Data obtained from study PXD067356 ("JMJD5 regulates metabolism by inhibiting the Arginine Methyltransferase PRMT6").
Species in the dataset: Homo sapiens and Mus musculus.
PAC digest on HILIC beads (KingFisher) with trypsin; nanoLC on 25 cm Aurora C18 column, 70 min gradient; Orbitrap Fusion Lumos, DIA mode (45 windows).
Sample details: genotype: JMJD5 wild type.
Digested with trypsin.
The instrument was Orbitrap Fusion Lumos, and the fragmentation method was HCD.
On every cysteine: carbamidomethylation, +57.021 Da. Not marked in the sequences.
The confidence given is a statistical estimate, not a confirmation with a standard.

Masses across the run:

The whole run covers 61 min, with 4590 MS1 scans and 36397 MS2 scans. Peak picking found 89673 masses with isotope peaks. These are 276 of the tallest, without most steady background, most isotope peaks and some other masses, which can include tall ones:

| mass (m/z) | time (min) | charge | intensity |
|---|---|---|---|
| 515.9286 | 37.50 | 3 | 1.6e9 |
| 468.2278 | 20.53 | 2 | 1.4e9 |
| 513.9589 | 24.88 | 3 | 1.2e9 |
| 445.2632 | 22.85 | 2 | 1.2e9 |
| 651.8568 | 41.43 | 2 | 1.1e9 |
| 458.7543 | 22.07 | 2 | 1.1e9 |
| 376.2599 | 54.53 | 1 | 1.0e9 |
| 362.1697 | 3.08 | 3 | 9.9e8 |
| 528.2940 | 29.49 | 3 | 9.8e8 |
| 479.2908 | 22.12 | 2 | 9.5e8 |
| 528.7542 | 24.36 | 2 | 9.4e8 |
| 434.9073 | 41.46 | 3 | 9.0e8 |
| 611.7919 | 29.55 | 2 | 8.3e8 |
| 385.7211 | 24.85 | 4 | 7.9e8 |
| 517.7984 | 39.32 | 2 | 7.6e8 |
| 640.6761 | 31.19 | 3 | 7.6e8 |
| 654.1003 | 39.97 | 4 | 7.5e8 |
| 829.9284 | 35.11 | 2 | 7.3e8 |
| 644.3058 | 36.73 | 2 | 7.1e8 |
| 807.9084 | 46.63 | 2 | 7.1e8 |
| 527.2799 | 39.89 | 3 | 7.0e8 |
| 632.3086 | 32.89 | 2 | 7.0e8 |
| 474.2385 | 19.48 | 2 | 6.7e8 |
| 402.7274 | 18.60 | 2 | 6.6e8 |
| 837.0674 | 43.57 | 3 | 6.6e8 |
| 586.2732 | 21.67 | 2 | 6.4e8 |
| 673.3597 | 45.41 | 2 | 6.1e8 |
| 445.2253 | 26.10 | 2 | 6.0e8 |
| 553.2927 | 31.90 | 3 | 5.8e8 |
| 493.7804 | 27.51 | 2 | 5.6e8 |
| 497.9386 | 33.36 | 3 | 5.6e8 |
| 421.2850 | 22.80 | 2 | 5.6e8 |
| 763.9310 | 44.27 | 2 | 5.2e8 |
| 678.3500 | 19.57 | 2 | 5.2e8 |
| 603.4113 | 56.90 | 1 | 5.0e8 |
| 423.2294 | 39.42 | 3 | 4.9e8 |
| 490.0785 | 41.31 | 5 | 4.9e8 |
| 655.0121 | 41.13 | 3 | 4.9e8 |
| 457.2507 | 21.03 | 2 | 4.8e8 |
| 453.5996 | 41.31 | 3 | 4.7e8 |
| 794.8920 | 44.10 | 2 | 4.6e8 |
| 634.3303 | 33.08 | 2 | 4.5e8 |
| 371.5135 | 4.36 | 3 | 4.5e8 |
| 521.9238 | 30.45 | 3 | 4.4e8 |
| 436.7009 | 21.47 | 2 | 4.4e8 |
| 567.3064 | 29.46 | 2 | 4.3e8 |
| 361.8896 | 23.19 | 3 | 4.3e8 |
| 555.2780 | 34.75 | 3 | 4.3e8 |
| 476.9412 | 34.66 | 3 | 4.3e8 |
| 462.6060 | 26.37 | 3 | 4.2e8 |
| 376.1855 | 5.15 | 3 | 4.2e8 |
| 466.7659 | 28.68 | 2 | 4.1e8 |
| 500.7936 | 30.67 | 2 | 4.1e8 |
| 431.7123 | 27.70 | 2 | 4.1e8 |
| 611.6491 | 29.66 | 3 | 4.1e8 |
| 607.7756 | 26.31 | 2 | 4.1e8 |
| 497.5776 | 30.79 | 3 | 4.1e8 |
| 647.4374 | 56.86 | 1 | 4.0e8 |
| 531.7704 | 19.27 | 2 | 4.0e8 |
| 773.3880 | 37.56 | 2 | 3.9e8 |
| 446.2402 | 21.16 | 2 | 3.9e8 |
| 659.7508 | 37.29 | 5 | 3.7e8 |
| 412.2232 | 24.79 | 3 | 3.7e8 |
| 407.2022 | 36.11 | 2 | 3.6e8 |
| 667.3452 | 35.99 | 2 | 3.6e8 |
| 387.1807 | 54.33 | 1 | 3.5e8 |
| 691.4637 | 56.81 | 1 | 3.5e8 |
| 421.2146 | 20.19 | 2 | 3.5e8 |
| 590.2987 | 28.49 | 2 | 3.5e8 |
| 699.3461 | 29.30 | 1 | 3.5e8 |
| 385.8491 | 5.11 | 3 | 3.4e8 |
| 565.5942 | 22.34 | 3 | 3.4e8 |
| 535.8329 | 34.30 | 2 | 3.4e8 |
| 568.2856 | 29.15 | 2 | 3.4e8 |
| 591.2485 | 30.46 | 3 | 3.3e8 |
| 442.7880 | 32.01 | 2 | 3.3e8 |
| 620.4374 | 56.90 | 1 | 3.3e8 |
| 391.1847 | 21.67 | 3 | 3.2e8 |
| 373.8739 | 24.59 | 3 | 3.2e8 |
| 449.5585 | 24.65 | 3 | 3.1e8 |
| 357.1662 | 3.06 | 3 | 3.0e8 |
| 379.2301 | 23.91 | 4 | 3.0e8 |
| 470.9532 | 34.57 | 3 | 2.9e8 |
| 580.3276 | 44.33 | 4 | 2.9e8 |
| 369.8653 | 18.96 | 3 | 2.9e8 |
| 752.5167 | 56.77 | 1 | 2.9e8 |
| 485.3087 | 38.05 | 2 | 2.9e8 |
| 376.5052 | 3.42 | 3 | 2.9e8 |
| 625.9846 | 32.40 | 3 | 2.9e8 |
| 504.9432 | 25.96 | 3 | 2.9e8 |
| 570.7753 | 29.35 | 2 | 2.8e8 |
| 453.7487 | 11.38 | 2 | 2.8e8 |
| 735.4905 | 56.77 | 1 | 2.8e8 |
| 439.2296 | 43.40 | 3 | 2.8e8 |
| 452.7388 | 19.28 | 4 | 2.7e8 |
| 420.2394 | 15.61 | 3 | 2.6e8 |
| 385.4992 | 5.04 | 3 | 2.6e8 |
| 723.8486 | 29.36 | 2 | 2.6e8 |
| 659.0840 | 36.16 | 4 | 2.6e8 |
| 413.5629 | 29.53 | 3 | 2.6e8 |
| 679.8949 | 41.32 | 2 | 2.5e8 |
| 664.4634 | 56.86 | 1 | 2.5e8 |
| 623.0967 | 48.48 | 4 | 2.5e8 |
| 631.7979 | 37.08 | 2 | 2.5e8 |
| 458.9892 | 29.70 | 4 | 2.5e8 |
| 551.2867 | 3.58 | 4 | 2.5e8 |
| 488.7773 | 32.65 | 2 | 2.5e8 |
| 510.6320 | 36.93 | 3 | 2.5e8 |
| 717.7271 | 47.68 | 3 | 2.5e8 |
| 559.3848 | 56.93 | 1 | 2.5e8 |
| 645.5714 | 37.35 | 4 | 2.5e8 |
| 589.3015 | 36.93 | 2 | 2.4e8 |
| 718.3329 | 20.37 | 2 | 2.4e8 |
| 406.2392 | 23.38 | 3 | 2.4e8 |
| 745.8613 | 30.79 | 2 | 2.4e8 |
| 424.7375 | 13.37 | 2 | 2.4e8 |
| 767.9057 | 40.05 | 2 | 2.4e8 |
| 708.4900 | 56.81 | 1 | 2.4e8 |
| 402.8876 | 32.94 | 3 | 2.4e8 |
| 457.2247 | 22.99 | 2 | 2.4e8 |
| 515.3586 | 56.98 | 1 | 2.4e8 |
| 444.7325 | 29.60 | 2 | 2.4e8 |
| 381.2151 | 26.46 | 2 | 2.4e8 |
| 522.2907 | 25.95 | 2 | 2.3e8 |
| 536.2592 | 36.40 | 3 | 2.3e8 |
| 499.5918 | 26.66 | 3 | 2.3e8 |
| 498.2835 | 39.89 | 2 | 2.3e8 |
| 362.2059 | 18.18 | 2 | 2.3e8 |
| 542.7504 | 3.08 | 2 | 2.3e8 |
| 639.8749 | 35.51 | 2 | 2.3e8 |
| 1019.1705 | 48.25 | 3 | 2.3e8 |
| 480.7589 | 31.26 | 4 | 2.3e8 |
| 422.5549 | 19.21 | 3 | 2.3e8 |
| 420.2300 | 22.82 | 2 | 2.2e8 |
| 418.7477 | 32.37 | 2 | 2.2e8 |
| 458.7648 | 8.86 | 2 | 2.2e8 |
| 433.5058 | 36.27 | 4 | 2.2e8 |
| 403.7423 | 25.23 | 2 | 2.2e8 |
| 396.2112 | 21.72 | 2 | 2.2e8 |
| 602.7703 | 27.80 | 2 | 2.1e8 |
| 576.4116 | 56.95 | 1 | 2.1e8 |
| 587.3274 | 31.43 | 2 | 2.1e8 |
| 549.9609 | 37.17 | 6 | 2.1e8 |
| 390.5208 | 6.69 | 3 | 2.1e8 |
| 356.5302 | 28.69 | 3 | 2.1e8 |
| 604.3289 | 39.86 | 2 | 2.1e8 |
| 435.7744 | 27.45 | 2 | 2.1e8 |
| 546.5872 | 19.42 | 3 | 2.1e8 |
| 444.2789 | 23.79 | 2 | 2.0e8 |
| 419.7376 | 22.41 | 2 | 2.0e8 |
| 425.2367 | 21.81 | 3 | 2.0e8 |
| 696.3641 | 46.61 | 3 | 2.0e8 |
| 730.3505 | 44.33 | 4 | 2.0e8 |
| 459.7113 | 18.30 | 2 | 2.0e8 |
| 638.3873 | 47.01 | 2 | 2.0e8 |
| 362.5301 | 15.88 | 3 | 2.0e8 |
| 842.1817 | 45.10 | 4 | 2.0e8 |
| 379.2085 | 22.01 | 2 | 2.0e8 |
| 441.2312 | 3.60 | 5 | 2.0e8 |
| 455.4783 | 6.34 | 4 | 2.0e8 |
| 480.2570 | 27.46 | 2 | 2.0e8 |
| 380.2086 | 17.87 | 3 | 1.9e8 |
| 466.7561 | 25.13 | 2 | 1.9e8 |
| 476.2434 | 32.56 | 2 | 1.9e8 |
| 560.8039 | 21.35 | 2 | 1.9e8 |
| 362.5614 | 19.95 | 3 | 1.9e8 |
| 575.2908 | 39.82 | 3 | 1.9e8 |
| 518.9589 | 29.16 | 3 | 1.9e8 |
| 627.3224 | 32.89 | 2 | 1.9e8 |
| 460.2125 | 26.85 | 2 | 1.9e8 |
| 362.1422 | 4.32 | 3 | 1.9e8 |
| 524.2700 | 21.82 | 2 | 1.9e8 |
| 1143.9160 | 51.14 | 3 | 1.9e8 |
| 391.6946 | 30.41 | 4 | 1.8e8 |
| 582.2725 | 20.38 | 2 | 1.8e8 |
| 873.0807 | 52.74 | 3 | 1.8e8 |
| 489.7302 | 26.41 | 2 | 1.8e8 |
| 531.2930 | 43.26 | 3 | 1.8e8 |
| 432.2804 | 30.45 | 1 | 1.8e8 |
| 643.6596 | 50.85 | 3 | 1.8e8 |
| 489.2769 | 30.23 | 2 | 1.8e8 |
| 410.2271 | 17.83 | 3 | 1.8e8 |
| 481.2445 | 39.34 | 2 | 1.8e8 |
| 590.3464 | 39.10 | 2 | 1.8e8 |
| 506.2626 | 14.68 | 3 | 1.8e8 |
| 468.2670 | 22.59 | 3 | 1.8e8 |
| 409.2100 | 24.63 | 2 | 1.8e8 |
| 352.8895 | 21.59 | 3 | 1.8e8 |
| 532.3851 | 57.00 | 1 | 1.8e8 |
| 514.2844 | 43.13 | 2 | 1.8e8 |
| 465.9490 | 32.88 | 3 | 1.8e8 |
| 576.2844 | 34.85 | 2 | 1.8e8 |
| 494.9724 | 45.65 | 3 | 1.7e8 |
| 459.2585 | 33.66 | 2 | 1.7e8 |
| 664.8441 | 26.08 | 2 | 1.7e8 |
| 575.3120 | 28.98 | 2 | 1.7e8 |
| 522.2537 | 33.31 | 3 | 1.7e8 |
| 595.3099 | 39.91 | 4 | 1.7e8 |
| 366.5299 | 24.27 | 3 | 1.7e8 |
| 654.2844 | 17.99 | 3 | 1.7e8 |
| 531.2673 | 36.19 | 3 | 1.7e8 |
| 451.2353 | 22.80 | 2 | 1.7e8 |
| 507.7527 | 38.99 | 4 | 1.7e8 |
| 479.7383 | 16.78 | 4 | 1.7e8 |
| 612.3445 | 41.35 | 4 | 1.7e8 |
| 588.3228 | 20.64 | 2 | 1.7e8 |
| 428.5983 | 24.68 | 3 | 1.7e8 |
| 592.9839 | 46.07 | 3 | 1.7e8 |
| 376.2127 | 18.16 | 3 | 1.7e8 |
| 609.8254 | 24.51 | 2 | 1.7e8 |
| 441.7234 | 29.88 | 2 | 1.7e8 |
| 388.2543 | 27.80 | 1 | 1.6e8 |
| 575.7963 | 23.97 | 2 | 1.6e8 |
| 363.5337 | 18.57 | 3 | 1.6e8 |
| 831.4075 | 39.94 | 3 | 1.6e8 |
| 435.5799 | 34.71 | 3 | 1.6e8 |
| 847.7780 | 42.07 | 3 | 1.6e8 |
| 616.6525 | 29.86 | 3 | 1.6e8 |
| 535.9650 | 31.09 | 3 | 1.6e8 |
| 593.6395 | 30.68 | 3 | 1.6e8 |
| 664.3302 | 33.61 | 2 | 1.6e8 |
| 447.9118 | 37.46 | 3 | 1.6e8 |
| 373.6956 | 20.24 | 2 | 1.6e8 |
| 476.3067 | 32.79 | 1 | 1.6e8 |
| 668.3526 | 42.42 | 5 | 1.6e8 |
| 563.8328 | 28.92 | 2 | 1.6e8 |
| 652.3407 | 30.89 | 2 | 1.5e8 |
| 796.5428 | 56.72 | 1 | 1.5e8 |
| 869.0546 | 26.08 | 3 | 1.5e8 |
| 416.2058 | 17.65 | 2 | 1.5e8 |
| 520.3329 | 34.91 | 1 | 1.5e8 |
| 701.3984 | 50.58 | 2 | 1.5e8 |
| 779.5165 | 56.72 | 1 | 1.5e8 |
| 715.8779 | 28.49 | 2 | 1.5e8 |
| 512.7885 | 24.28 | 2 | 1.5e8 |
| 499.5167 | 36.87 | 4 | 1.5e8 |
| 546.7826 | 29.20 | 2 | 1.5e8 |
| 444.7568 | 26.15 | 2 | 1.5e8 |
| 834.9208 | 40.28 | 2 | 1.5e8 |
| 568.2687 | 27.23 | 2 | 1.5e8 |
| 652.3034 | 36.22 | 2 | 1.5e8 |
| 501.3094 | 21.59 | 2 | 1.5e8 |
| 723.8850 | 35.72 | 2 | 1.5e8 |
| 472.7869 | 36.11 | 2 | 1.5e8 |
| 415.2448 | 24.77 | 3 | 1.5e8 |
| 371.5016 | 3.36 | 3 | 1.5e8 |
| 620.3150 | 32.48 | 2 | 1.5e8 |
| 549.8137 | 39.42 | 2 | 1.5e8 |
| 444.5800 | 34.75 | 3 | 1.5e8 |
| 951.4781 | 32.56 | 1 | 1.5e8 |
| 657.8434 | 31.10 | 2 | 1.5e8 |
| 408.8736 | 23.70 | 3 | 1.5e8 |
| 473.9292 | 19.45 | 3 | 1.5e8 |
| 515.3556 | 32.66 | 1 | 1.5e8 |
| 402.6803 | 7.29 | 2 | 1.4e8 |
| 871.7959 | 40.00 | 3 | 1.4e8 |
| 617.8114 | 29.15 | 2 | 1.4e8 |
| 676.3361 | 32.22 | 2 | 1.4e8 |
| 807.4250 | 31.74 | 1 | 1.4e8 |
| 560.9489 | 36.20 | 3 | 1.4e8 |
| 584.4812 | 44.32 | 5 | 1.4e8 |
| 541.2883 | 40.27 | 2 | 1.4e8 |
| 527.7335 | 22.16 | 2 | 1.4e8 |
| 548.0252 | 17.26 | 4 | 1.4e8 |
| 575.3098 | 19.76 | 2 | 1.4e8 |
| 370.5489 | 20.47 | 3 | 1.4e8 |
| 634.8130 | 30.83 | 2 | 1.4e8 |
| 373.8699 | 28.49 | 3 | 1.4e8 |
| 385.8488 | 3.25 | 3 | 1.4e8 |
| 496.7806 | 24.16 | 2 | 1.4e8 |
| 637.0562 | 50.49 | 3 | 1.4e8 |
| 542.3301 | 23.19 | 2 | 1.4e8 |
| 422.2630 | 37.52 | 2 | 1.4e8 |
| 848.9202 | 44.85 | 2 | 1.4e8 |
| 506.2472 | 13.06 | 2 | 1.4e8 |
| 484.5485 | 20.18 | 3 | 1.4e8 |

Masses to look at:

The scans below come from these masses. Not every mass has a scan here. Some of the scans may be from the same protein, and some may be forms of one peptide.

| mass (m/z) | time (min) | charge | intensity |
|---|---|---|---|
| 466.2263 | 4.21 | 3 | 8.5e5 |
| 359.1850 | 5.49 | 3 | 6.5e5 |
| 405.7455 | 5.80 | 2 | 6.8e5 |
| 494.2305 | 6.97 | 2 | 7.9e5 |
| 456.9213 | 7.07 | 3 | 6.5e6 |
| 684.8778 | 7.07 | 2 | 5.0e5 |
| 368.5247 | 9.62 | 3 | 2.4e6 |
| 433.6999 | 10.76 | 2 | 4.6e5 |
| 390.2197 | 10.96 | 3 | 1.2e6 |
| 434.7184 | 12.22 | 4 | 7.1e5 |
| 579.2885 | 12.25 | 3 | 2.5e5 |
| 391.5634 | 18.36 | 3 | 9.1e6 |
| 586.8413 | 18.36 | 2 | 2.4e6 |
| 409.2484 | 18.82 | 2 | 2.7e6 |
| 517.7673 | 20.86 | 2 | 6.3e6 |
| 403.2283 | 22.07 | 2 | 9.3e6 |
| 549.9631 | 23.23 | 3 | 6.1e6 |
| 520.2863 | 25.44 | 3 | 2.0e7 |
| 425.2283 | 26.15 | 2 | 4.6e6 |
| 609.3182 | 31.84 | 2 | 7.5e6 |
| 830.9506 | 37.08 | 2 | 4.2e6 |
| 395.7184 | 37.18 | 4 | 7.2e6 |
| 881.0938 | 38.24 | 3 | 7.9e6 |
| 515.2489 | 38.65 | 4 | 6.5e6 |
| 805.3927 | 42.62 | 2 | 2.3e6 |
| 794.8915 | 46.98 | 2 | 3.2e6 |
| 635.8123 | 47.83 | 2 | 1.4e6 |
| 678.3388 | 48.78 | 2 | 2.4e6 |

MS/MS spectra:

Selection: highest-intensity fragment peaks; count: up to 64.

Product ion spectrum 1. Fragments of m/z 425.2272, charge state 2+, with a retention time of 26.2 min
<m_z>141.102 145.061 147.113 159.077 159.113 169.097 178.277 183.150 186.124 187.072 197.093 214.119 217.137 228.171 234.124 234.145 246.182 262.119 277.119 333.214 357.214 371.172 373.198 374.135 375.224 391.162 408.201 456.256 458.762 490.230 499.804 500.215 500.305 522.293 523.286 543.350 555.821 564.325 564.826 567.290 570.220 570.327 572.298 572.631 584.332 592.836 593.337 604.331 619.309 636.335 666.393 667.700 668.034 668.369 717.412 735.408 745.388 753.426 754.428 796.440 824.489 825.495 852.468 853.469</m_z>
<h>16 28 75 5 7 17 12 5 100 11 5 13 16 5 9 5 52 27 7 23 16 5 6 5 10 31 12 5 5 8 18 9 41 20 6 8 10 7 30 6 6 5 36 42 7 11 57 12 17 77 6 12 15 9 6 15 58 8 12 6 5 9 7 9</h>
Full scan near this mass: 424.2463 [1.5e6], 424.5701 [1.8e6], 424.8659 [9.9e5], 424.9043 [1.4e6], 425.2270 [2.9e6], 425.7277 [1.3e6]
Top candidate: NVNFEVK
Match confidence: very strong, 99%
From: DNA polymerase kappa (POLK, Q9UBT6)
Assigned peaks:
- y1, 147.113
- a2, 186.124
- b2-NH3, 197.093
- b2, 214.119
- y2-H2O, 228.171
- y2, 246.182
- y3-H2O, 357.214
- y3, 375.224
- int NFE, 391.162
- int VNFE, 490.230
- y4, 522.293
- y5-NH3, 619.309
- y5, 636.335
- y6, 735.408

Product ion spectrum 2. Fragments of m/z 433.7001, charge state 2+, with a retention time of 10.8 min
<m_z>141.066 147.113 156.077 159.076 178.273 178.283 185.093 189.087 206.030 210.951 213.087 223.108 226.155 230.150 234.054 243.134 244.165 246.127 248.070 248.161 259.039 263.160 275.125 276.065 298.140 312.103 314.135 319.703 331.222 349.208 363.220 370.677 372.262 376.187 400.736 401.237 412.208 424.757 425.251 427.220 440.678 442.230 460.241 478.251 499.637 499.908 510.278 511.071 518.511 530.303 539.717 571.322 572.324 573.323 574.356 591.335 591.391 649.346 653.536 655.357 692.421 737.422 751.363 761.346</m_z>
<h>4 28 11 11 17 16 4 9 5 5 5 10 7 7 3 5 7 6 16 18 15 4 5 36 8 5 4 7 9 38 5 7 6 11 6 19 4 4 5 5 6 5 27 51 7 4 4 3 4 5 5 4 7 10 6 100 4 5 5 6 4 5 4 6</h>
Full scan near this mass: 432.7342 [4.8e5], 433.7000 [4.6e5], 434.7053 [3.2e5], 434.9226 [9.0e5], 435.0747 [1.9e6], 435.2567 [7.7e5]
Top candidate: DCLETTK
Match confidence: very strong, 99%
From: Probable helicase senataxin (SETX, Q7Z333)
Assigned peaks:
- y1, 147.113
- y2-H2O, 230.150
- int LE, 243.134
- a2, 248.070
- y2, 248.161
- b2, 276.065
- y3, 349.208
- y6 2+, 376.187
- y4-H2O, 460.241
- y4, 478.251
- y5-H2O, 573.323
- y5, 591.335
- y6, 751.363

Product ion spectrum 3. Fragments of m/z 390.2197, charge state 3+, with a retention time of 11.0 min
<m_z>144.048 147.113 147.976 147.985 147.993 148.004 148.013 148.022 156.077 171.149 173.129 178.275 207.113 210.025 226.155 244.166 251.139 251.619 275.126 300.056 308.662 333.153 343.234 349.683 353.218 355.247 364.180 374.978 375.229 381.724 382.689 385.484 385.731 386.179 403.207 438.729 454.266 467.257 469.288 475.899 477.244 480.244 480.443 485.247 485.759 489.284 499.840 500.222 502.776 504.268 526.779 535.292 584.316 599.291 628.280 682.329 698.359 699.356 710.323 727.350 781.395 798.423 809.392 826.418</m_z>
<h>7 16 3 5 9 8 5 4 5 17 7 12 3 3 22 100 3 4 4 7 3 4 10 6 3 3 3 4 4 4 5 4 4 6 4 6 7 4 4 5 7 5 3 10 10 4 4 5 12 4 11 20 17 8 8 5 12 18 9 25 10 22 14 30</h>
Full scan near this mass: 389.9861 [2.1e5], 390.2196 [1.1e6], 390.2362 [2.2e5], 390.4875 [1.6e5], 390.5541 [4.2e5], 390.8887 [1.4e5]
Top candidate: VVRNDNQVPK
Match confidence: very strong, 99%
From: RPA-related protein RADX (RADX, Q6NSI4)
Assigned peaks:
- y1, 147.113
- a2, 171.149
- y2-H2O, 226.155
- y2, 244.166
- y3, 343.234
- b6 2+, 349.683
- b3, 355.247
- int RND, 386.179
- y4-NH3, 454.266
- b4, 469.288
- y8-NH3 2+, 477.244
- int VRND, 485.247
- y8 2+, 485.759
- int RNDN, 500.222
- y9-NH3 2+, 526.779
- y9 2+, 535.292
- b5, 584.316
- b6, 698.359
- a7, 798.423
- b7-NH3, 809.392
- b7, 826.418

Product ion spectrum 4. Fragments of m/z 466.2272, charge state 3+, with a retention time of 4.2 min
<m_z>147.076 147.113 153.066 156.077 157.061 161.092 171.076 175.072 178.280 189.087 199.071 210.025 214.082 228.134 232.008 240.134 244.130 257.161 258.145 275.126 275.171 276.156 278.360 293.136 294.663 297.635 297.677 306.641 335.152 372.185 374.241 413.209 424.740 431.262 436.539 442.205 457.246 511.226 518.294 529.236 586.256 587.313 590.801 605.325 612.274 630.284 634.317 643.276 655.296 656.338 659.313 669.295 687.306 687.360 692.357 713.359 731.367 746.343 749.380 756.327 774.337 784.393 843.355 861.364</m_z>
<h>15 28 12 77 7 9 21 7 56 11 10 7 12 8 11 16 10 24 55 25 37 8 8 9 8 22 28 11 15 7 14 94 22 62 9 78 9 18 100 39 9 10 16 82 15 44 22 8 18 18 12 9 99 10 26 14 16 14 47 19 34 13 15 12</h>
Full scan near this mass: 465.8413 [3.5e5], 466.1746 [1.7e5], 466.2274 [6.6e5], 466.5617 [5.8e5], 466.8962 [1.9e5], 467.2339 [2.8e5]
Top candidate: ESSRSTGSSSGVQK
Match confidence: very strong, 99%
From: DNA polymerase kappa (POLK, Q9UBT6)
Assigned peaks:
- int SS-CO, 147.076
- y1, 147.113
- int SS-H2O, 157.061
- int SS, 175.072
- a2, 189.087
- b2-H2O, 199.071
- int VQ, 228.134
- int SGV, 244.130
- y2-H2O, 257.161
- y2-NH3, 258.145
- y2, 275.171
- int SGVQ, 372.185
- y3, 374.241
- y4, 431.262
- b4-H2O, 442.205
- y5, 518.294
- b5-H2O, 529.236
- y6-H2O, 587.313
- y12 2+, 590.801
- y6, 605.325
- b6-H2O, 630.284
- y13 2+, 634.317
- b7-H2O, 687.306
- y7, 692.357
- y8-H2O, 731.367
- y8, 749.380
- b8-H2O, 774.337
- b9-H2O, 861.364

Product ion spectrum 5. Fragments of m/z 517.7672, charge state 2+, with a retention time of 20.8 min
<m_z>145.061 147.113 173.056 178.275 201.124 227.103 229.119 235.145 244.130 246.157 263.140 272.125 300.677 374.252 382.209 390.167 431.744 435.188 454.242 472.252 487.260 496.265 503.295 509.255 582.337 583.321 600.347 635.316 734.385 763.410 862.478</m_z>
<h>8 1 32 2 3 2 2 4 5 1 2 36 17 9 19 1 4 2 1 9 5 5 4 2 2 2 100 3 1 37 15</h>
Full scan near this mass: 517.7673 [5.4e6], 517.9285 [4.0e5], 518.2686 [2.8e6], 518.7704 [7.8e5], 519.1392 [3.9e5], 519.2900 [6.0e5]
Top candidate: (+43.01)-EVYPEARK
Match confidence: strong, 90%
From: Histone deacetylase complex subunit SAP18 (SAP18, O00422)
Assigned peaks:
- a1, 145.061
- y1, 147.113
- b1, 173.056
- int PE, 227.103
- int VY-CO, 235.145
- a2, 244.130
- int VY, 263.140
- b2, 272.125
- y5 2+, 300.677
- y3, 374.252
- y6 2+, 382.209
- int YPE, 390.167
- y7 2+, 431.744
- b3, 435.188
- int PEAR, 454.242
- y4, 503.295
- p-NH3 2+, 509.255
- y5-H2O, 582.337
- y5-NH3, 583.321
- y5, 600.347
- y6, 763.410
- y7, 862.478

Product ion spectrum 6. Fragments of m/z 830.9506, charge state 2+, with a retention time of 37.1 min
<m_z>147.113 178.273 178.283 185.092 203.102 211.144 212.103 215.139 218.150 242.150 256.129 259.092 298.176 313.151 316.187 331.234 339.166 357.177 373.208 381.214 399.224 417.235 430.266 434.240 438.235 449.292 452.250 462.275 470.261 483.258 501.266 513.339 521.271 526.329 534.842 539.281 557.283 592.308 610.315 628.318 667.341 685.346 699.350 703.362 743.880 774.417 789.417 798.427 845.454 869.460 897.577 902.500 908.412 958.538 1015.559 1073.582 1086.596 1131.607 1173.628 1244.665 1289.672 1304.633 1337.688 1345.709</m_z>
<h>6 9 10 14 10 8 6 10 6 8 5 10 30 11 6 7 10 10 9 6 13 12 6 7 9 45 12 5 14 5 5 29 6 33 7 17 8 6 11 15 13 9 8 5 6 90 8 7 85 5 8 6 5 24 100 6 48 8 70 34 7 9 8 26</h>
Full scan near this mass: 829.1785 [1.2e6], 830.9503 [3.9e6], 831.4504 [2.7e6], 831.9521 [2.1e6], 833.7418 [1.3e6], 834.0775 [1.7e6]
Top candidate: TTLTASAGIAPNTMLAK
Match confidence: very strong, 99%
From: DNA polymerase kappa (POLK, Q9UBT6)
Assigned peaks:
- y1, 147.113
- b2-H2O, 185.092
- b2, 203.102
- int PN, 212.103
- int TL, 215.139
- y2, 218.150
- int AGI, 242.150
- b3-H2O, 298.176
- int PNT, 313.151
- b3, 316.187
- y3, 331.234
- int LTAS, 373.208
- b4-H2O, 399.224
- b4, 417.235
- y4, 462.275
- b5-H2O, 470.261
- b8-H2O, 685.346
- b8, 703.362
- y7, 774.417
- b9-H2O, 798.427
- y8, 845.454
- y9, 958.538
- y10, 1015.559
- y11, 1086.596
- y12, 1173.628
- y13, 1244.665
- y14, 1345.709

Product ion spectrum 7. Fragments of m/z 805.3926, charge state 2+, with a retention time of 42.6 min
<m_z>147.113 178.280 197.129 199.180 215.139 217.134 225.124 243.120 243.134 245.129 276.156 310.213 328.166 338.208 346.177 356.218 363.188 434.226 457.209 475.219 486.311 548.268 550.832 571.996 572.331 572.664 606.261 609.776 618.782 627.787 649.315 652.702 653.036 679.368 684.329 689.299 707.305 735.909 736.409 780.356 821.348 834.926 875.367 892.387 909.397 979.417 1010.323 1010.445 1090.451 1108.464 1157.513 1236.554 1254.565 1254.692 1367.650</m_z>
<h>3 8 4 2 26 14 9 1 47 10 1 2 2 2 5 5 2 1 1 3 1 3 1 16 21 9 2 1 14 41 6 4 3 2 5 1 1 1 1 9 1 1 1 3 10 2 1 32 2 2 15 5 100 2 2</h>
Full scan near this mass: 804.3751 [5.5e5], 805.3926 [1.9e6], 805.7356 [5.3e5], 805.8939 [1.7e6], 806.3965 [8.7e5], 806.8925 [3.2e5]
Top candidate: ELIPFTEMTNASEK
Match confidence: very strong, 99%
From: Probable helicase senataxin (SETX, Q7Z333)
Assigned peaks:
- y1, 147.113
- a2, 215.139
- int PF-CO, 217.134
- b2-H2O, 225.124
- b2, 243.134
- int PF, 245.129
- y2, 276.156
- int PFT-H2O, 328.166
- b3-H2O, 338.208
- int PFT, 346.177
- b3, 356.218
- y3, 363.188
- y4, 434.226
- int PFTE, 475.219
- y5, 548.268
- int PFTEM, 606.261
- y11-H2O 2+, 618.782
- y11 2+, 627.787
- y6, 649.315
- y12 2+, 684.329
- int PFTEMT, 707.305
- y7, 780.356
- y8, 909.397
- y9, 1010.445
- y10, 1157.513
- y11-H2O, 1236.554
- y11, 1254.565
- y12, 1367.650

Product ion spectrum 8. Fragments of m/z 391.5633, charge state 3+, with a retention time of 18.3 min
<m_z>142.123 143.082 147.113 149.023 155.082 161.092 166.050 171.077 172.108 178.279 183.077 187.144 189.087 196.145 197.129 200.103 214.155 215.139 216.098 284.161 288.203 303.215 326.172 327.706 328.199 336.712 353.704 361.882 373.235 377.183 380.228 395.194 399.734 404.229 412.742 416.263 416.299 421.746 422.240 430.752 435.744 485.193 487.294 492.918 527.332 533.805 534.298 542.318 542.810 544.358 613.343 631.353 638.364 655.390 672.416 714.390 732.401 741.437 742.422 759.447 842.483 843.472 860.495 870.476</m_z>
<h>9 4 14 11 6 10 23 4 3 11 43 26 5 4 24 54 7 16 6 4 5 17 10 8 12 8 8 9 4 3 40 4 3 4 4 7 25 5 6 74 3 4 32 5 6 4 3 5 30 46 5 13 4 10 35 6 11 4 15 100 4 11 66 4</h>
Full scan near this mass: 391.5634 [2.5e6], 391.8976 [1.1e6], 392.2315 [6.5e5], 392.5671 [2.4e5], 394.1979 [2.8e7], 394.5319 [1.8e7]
Top candidate: AQITSQQLRK
Match confidence: very strong, 99%
From: DNA polymerase kappa (POLK, Q9UBT6)
Assigned peaks:
- y1, 147.113
- int TS-CO, 161.092
- int TS-H2O, 171.077
- a2, 172.108
- b2-NH3, 183.077
- int IT-CO, 187.144
- int TS, 189.087
- int IT-H2O, 197.129
- b2, 200.103
- int IT, 215.139
- int SQ, 216.098
- y2, 303.215
- y5-NH3 2+, 328.199
- y5 2+, 336.712
- y6 2+, 380.228
- y3, 416.299
- y7-H2O 2+, 421.746
- y7-NH3 2+, 422.240
- y7 2+, 430.752
- y8 2+, 487.294
- y4-NH3, 527.332
- y9-H2O 2+, 542.318
- y9-NH3 2+, 542.810
- y4, 544.358
- y5-NH3, 655.390
- y5, 672.416
- y6-H2O, 741.437
- y6-NH3, 742.422
- y6, 759.447
- y7-H2O, 842.483
- y7-NH3, 843.472
- y7, 860.495
- b8, 870.476

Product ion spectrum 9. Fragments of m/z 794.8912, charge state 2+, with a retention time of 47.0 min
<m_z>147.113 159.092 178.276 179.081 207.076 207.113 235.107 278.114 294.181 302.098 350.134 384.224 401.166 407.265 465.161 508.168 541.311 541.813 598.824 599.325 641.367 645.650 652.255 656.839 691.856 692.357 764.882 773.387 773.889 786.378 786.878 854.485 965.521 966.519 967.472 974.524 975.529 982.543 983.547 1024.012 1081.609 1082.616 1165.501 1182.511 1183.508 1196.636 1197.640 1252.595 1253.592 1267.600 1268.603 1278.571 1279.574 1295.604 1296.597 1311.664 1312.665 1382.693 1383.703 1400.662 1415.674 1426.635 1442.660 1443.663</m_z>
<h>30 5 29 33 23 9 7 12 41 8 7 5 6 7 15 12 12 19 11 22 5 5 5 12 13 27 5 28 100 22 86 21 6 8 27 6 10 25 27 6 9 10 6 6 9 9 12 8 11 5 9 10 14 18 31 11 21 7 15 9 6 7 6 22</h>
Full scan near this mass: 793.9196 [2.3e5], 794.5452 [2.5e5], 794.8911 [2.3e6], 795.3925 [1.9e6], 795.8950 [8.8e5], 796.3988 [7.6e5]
Top candidate: no confident match

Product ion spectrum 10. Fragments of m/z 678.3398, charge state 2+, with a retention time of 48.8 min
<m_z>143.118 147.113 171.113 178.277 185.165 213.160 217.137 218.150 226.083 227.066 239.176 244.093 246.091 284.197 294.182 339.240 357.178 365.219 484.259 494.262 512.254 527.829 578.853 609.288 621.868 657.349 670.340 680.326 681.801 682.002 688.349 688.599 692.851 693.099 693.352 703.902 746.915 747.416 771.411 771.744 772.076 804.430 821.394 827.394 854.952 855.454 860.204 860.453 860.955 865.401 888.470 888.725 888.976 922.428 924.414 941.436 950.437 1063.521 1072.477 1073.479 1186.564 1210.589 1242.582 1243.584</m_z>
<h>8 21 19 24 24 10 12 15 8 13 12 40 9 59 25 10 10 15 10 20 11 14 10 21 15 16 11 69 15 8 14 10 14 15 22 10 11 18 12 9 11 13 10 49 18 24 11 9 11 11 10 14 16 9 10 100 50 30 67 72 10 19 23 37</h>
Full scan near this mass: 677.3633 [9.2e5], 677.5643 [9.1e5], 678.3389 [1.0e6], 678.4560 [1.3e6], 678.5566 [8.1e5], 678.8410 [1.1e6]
Top candidate: LGLMNFADEFAK
Match confidence: very strong, 99%
From: CBY1-interacting BAR domain-containing protein 1 (CIBAR1, A1XBS5)
Assigned peaks:
- a2, 143.118
- y1, 147.113
- b2, 171.113
- y2, 218.150
- b3, 284.197
- y3, 365.219
- y4, 494.262
- b5-NH3, 512.254
- y5, 609.288
- y6, 680.326
- y7, 827.394
- y8-NH3, 924.414
- y8, 941.436
- y9, 1072.477
- y9 iso1, 1073.479
- y11, 1242.582

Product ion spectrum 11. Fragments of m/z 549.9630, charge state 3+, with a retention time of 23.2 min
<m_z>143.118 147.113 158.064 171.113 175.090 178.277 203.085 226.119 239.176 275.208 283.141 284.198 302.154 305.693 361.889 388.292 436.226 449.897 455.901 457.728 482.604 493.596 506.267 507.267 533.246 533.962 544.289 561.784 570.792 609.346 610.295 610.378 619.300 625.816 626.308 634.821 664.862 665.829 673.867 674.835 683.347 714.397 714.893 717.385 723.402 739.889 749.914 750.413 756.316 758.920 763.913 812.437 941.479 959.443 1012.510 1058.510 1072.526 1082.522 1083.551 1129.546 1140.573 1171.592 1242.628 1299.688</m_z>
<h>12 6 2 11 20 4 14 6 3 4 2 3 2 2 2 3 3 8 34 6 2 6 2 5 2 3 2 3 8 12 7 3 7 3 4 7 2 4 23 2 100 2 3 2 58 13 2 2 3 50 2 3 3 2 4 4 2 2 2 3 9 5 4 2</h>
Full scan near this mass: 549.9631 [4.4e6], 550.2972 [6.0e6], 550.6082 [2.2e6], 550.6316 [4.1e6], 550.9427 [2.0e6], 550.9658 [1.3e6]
Top candidate: MAVESRVTQEEIKK
Match confidence: very strong, 99%
From: Histone deacetylase complex subunit SAP18 (SAP18, O00422)
Assigned peaks:
- y1, 147.113
- a2, 175.090
- b2, 203.085
- y2, 275.208
- b3, 302.154
- y3, 388.292
- y12 3+, 482.604
- p-NH3 3+, 544.289
- y10 2+, 609.346
- y11-H2O 2+, 664.862
- y11 2+, 673.867
- y12-H2O 2+, 714.397
- y12-NH3 2+, 714.893
- y12 2+, 723.402
- y13-H2O 2+, 749.914
- y13-NH3 2+, 750.413
- y13 2+, 758.920

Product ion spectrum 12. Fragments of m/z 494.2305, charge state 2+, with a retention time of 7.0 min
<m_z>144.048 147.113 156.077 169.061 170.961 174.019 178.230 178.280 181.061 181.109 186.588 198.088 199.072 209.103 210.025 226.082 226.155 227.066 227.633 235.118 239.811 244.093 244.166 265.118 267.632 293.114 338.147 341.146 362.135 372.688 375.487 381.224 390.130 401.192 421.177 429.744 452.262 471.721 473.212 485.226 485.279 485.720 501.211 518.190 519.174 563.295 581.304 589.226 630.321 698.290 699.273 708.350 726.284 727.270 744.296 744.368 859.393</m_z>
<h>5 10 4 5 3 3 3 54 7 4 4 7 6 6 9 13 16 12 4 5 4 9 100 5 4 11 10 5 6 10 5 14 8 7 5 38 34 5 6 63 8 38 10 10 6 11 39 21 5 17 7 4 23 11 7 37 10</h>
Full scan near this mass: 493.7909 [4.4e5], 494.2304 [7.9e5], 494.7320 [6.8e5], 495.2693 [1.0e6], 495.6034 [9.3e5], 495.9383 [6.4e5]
Top candidate: QDYEAHPK
Match confidence: very strong, 99%
From: DNA polymerase kappa (POLK, Q9UBT6)
Assigned peaks:
- y1, 147.113
- int AH-CO, 181.109
- int AH, 209.103
- b2-H2O, 226.082
- y2-H2O, 226.155
- b2-NH3, 227.066
- int HP, 235.118
- b2, 244.093
- y2, 244.166
- int YE-CO, 265.118
- int YE, 293.114
- int EAH, 338.147
- y6 2+, 372.688
- y3, 381.224
- b3-NH3, 390.130
- b7 2+, 421.177
- y4, 452.262
- p-H2O 2+, 485.226
- p-NH3 2+, 485.720
- int YEAH, 501.211
- b4-H2O, 518.190
- b4-NH3, 519.174
- y5-H2O, 563.295
- y5, 581.304
- b5-H2O, 589.226
- b6-H2O, 726.284
- b6-NH3, 727.270
- b6, 744.296
- y6, 744.368
- y7, 859.393

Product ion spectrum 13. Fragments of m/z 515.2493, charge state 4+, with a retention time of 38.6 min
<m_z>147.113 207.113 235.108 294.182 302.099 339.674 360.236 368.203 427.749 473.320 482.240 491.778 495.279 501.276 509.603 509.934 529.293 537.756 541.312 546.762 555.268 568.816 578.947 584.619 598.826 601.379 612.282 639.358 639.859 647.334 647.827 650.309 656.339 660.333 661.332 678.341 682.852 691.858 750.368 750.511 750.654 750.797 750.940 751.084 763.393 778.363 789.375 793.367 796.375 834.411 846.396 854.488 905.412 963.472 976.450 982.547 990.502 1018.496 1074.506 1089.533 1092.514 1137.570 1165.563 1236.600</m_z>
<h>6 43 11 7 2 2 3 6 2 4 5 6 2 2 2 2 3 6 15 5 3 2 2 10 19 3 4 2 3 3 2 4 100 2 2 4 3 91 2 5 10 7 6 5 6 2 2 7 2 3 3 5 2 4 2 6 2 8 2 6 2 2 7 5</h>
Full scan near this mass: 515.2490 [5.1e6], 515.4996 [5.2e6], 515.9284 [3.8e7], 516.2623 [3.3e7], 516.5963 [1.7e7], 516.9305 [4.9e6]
Top candidate: none found

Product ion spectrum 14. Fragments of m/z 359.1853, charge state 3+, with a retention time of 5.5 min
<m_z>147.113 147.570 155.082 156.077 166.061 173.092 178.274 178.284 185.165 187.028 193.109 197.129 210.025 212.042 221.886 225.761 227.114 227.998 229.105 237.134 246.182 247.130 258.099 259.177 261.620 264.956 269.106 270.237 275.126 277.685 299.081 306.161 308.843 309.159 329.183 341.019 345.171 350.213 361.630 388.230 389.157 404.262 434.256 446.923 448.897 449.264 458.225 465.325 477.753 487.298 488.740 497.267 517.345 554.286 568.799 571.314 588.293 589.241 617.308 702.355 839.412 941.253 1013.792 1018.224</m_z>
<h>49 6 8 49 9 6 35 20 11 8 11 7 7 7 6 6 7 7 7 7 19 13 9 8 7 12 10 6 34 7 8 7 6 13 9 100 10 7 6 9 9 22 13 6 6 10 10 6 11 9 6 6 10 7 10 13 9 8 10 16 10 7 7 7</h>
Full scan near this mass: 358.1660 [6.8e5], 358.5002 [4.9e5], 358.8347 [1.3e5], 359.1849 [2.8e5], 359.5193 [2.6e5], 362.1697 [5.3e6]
Top candidate: VHHMHMRK
Match confidence: very strong, 99%
From: Ribonuclease 3 (DROSHA, Q9NRR4)
Assigned peaks:
- y1, 147.113
- b2, 237.134
- y3, 434.256
- y7 2+, 488.740
- y4-NH3, 554.286
- y4, 571.314
- y5, 702.355
- y6, 839.412

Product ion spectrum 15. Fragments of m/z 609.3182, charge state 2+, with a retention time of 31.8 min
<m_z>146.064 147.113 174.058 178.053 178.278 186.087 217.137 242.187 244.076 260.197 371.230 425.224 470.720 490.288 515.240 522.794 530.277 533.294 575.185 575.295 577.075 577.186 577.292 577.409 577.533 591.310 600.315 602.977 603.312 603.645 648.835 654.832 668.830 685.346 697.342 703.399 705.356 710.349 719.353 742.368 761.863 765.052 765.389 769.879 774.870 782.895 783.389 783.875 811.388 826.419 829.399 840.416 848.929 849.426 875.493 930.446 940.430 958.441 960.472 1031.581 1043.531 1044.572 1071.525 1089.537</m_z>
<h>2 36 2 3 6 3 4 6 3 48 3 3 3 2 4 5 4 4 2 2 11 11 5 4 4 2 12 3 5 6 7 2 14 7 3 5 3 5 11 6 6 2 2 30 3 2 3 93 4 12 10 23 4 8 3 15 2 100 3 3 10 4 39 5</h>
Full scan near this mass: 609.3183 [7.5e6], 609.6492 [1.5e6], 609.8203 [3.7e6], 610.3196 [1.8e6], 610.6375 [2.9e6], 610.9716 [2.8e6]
Top candidate: (+42.01)-MNARGLGSELK
Match confidence: very strong, 99%
From: Proteasome maturation protein (POMP, Q9Y244)
Assigned peaks:
- a1, 146.064
- y1, 147.113
- b1, 174.058
- int NA, 186.087
- y2-H2O, 242.187
- y2, 260.197
- y3-H2O, 371.230
- b9-H2O 2+, 470.720
- b4, 515.240
- y10 2+, 522.794
- y5, 533.294
- p-H2O 2+, 600.315
- b6, 685.346
- y7, 703.399
- b7, 742.368
- b8-H2O, 811.388
- b8, 829.399
- a9, 930.446
- b9-H2O, 940.430
- b9, 958.441
- a10, 1043.531
- y10, 1044.572
- b10, 1071.525

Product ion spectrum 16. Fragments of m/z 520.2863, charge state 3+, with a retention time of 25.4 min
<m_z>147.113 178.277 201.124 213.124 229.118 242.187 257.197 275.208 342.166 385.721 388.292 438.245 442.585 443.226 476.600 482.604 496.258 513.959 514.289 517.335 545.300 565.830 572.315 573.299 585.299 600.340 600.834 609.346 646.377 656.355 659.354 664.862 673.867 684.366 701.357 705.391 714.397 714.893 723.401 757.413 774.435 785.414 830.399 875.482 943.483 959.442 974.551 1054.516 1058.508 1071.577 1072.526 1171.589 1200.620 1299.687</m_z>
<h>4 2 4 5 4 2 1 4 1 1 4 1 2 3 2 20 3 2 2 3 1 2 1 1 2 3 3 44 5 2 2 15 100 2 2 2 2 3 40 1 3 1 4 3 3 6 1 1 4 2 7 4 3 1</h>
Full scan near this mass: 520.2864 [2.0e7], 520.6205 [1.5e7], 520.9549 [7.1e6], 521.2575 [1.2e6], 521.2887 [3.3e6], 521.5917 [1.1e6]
Against scan 11, this peptide measures about 89.03 Da lighter. Recurring here: that scan's y1, y2, y3, y10 2+, y11 2+, y12 2+ and y12 3+. Shifted by that mass: that scan's b3 to 213.124 (b2 here).
Top candidate: (+42.01)-AVESRVTQEEIKK
Match confidence: very strong, 99%
From: Histone deacetylase complex subunit SAP18 (SAP18, O00422)
Assigned peaks:
- y1, 147.113
- int VT, 201.124
- b2, 213.124
- int VE, 229.118
- int IK, 242.187
- y2-H2O, 257.197
- y2, 275.208
- b3, 342.166
- y3, 388.292
- y7 2+, 438.245
- y12 3+, 482.604
- y4, 517.335
- y9 2+, 565.830
- b5, 585.299
- y10-H2O 2+, 600.340
- y10-NH3 2+, 600.834
- y10 2+, 609.346
- y5, 646.377
- y11-H2O 2+, 664.862
- y11 2+, 673.867
- b6, 684.366
- y12-H2O 2+, 714.397
- y12-NH3 2+, 714.893
- y12 2+, 723.401
- y6-NH3, 757.413
- y6, 774.435
- b7, 785.414
- y7, 875.482
- y8, 974.551

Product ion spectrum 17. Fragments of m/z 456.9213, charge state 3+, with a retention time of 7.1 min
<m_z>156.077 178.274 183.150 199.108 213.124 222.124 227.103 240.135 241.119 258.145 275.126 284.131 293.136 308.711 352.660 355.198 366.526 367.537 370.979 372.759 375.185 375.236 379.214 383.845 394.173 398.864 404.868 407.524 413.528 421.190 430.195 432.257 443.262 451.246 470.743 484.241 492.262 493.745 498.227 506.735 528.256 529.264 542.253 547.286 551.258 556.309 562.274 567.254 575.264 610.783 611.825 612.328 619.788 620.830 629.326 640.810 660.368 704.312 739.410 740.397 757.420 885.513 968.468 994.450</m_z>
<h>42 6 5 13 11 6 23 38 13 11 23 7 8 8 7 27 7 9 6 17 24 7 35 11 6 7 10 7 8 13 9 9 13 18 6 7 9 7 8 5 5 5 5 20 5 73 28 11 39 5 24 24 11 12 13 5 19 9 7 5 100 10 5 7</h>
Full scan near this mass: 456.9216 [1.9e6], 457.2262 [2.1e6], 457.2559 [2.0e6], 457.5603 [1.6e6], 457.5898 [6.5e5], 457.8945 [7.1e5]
Top candidate: KEPEKPIDREK
Match confidence: very strong, 99%
From: Histone deacetylase complex subunit SAP18 (SAP18, O00422)
Assigned peaks:
- int EP-CO, 199.108
- int EP, 227.103
- b2-H2O, 240.135
- b2-NH3, 241.119
- b2, 258.145
- b3, 355.198
- y6 2+, 379.214
- y3, 432.257
- y7 2+, 443.262
- p-NH3 3+, 451.246
- b4, 484.241
- y4, 547.286
- y9 2+, 556.309
- b10 2+, 611.825
- b10 2+ iso1, 612.328
- y10 2+, 620.830
- y5, 660.368
- y6-H2O, 739.410
- y6-NH3, 740.397
- y6, 757.420
- y7, 885.513

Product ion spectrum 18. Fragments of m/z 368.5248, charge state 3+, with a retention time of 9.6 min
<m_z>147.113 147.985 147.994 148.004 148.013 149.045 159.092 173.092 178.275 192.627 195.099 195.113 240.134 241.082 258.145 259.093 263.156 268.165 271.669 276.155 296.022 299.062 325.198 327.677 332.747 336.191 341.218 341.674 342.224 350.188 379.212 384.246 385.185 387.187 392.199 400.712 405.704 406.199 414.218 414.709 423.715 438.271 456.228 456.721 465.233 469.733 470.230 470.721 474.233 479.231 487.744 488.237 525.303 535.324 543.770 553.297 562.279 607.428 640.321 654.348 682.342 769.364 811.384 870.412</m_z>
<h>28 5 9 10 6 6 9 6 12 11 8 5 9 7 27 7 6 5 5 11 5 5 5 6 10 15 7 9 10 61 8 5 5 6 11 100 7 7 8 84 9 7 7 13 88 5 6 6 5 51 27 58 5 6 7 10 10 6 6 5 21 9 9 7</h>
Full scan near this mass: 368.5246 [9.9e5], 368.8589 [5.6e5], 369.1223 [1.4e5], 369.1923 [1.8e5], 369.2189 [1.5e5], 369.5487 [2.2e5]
Top candidate: RARWEEEK
Match confidence: very strong, 99%
From: Ribonuclease 3 (DROSHA, Q9NRR4)
Assigned peaks:
- y1, 147.113
- imm W, 159.092
- b3 2+, 192.627
- int EE-H2O, 241.082
- y2-H2O, 258.145
- int EE, 259.093
- y2, 276.155
- b5-NH3 2+, 341.674
- b5 2+, 350.188
- b3, 384.246
- y3-H2O, 387.187
- b6-H2O 2+, 405.704
- b6-NH3 2+, 406.199
- b6 2+, 414.709
- b7-H2O 2+, 470.230
- b7-NH3 2+, 470.721
- y7 2+, 474.233
- b7 2+, 479.231
- b4-NH3, 553.297
- b5-NH3, 682.342
- b6-NH3, 811.384

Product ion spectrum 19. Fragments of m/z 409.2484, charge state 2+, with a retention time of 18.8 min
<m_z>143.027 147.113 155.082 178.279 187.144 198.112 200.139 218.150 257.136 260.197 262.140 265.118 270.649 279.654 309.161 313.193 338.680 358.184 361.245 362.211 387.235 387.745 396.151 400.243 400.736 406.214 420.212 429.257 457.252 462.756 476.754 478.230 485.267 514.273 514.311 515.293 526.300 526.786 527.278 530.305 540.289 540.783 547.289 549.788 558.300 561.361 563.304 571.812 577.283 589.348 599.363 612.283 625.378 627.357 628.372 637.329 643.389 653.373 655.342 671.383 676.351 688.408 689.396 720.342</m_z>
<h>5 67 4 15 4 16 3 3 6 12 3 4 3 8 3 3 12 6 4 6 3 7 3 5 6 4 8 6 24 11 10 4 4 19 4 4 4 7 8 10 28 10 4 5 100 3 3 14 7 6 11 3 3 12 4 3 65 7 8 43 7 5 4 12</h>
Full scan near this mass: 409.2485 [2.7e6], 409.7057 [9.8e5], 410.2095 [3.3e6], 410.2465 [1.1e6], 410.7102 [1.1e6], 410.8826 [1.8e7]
Top candidate: SNRVTLK
Match confidence: very weak, 35%
Lower-ranked matches: (+43.01)-GRTVTIK (very weak, 20%)
Another sequence also explains some of the peaks.
Assigned peaks (best match):
- y1, 147.113
- y2, 260.197
- b5-H2O 2+, 270.649
- b5 2+, 279.654
- b3, 358.184
- y3, 361.245
- p-H2O 2+, 400.243
- p-NH3 2+, 400.736
- a4, 429.257
- b4, 457.252
- a5, 530.305
- b5-H2O, 540.289
- b5, 558.300
- a6, 643.389
- b6-H2O, 653.373
- b6, 671.383

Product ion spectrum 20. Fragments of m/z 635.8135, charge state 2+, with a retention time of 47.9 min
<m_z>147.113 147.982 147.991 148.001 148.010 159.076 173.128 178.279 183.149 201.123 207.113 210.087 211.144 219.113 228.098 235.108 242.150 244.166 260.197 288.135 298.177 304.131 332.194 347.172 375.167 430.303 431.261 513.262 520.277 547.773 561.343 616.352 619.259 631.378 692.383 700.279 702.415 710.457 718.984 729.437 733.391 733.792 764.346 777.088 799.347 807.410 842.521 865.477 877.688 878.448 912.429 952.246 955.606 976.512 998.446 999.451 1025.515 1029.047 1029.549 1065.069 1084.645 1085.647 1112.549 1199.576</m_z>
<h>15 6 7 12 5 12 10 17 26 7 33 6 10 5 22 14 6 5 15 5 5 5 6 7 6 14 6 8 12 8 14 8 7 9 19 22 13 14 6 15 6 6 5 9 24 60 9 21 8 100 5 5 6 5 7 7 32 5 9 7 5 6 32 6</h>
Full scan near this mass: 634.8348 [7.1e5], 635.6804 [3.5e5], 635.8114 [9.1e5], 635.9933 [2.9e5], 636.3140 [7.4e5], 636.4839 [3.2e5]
Top candidate: ASSFADMMGILK
Match confidence: very strong, 99%
From: Mitochondrial fission regulator 1-like (MTFR1L, Q9H019)
Assigned peaks:
- y1, 147.113
- b2, 159.076
- int SF-CO, 207.113
- int FA, 219.113
- b3-H2O, 228.098
- int SF, 235.108
- y2, 260.197
- b4-H2O, 375.167
- y4, 430.303
- y9 2+, 513.262
- y10-H2O 2+, 547.773
- y5, 561.343
- y6, 692.383
- y7, 807.410
- y8, 878.448
- y9, 1025.515
- y10, 1112.549
- y11, 1199.576

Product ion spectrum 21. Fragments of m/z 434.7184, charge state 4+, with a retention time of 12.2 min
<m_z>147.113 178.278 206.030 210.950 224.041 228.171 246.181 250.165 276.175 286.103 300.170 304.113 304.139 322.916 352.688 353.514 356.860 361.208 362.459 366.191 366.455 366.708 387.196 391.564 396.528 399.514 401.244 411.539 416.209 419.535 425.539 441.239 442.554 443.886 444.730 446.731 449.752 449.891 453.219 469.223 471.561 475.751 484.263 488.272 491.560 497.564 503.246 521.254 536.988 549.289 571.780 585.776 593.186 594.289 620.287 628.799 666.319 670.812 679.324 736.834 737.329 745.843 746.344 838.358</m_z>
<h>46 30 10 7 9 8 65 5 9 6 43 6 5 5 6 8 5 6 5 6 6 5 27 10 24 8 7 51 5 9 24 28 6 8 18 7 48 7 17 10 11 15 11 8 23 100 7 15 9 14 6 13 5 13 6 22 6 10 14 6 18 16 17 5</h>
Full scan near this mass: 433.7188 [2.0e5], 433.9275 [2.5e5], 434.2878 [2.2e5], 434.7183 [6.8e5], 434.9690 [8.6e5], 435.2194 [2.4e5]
Top candidate: NRRRLSDCESTDVK
Match confidence: very strong, 99%
From: Probable helicase senataxin (SETX, Q7Z333)
Assigned peaks:
- y1, 147.113
- y2-H2O, 228.171
- y2, 246.181
- int STD-H2O, 286.103
- b7 3+, 300.170
- int STD, 304.113
- b8 3+, 353.514
- y3, 361.208
- b9 3+, 396.528
- b10 3+, 425.539
- b7-NH3 2+, 441.239
- b7 2+, 449.752
- b12 3+, 497.564
- b8-NH3 2+, 521.254
- y5, 549.289
- b9-NH3 2+, 585.776
- b9 2+, 594.289
- b10-H2O 2+, 628.799
- b11-H2O 2+, 679.324
- b12-H2O 2+, 736.834
- b12-NH3 2+, 737.329
- b12 2+, 745.843
- b12 2+ iso1, 746.344
- y7, 838.358

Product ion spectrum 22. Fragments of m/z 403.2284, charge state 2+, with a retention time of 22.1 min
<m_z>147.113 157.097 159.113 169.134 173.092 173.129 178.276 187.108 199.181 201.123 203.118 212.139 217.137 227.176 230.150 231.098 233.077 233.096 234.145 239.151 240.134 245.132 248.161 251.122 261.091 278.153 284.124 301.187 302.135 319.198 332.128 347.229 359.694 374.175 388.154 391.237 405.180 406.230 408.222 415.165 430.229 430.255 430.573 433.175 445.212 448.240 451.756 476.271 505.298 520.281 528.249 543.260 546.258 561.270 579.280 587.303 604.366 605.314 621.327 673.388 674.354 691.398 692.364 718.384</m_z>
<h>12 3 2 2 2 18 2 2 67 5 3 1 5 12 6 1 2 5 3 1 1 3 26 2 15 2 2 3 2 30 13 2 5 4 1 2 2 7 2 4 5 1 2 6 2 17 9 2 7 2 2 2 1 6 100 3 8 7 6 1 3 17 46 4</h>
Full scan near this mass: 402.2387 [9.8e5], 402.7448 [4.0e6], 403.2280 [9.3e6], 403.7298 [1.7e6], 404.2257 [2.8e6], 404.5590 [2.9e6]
Top candidate: IIMEATK
Match confidence: very strong, 99%
From: DNA polymerase kappa (POLK, Q9UBT6)
Assigned peaks:
- y1, 147.113
- int AT, 173.092
- a2, 199.181
- int IM-CO, 217.137
- b2, 227.176
- y2-H2O, 230.150
- int ME-CO, 233.096
- int IM, 245.132
- y2, 248.161
- int ME, 261.091
- int EAT-H2O, 284.124
- y3-H2O, 301.187
- int EAT, 302.135
- y3, 319.198
- int MEA, 332.128
- int IME, 374.175
- y4-H2O, 430.229
- int MEAT, 433.175
- int IMEA, 445.212
- y4, 448.240
- y5-H2O, 561.270
- y5, 579.280
- y6-H2O, 674.354
- y6, 692.364

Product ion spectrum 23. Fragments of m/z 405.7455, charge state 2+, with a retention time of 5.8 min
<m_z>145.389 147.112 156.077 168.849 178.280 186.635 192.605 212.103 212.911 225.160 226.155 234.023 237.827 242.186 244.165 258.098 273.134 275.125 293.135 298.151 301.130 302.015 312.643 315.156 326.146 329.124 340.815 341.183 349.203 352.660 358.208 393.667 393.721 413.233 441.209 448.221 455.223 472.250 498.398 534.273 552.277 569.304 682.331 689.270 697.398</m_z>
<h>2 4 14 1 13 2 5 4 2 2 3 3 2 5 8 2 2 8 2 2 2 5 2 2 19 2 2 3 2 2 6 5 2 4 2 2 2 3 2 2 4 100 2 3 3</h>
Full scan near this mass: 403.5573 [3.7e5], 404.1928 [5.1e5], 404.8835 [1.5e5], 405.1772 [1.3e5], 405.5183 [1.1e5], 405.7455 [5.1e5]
Top candidate: IKPNNPK
Match confidence: very strong, 99%
From: DNA polymerase kappa (POLK, Q9UBT6)
Assigned peaks:
- y1, 147.112
- int PN, 212.103
- b2-NH3, 225.160
- y2-H2O, 226.155
- b2, 242.186
- y2, 244.165
- int PNN, 326.146
- y3-NH3, 341.183
- y6 2+, 349.203
- y3, 358.208
- y4-NH3, 455.223
- y4, 472.250
- y5-NH3, 552.277
- y5, 569.304
- y6, 697.398

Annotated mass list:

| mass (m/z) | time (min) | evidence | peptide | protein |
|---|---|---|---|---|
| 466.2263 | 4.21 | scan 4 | ESSRSTGSSSGVQK | POLK |
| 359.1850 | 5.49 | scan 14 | VHHMHMRK | DROSHA |
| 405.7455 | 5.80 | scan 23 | IKPNNPK | POLK |
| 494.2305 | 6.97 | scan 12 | QDYEAHPK | POLK |
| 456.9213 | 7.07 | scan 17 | KEPEKPIDREK | SAP18 |
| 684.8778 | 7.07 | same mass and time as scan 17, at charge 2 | KEPEKPIDREK | SAP18 |
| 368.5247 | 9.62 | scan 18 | RARWEEEK | DROSHA |
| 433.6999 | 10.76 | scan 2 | DCLETTK | SETX |
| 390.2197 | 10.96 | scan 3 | VVRNDNQVPK | RADX |
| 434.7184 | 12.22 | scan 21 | NRRRLSDCESTDVK | SETX |
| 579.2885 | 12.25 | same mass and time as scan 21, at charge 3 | NRRRLSDCESTDVK | SETX |
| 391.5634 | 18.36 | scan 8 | AQITSQQLRK | POLK |
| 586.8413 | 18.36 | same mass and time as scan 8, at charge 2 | AQITSQQLRK | POLK |
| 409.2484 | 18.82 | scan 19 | SNRVTLK (only a guess) | - |
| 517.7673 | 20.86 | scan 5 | (+43.01)-EVYPEARK | SAP18 |
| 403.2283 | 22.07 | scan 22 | IIMEATK | POLK |
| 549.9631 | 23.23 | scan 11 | MAVESRVTQEEIKK | SAP18 |
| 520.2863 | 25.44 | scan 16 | (+42.01)-AVESRVTQEEIKK | SAP18 |
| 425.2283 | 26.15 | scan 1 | NVNFEVK | POLK |
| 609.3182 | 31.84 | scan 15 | (+42.01)-MNARGLGSELK | POMP |
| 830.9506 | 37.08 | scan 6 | TTLTASAGIAPNTMLAK | POLK |
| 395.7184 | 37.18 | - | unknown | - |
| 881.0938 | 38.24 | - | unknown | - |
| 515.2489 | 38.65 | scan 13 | unknown | - |
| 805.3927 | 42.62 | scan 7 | ELIPFTEMTNASEK | SETX |
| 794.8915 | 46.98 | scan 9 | unknown | - |
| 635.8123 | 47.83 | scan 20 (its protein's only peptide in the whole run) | ASSFADMMGILK | MTFR1L (rests on one peptide) |
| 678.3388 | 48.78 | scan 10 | LGLMNFADEFAK | CIBAR1 |

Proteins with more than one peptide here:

- Scans 1, 4, 6, 8, 12, 22 and 23: 7 peptides of DNA polymerase kappa (POLK, Q9UBT6). These scans cover residues 39-45, 72-81, 305-321, 462-468, 684-691, 823-836 and 856-862 of its 870 residues.
- Scans 2, 7 and 21: 3 peptides of Probable helicase senataxin (SETX, Q7Z333). These scans cover residues 895-908, 1361-1374 and 1553-1559 of its 2677 residues.
- Scans 5, 11, 16 and 17: 4 peptides of Histone deacetylase complex subunit SAP18 (SAP18, O00422). These scans cover residues 1-24 and 75-82 of its 153 residues.
- Scans 14 and 18: 2 peptides of Ribonuclease 3 (DROSHA, Q9NRR4). These scans cover residues 362-369 and 932-939 of its 1374 residues.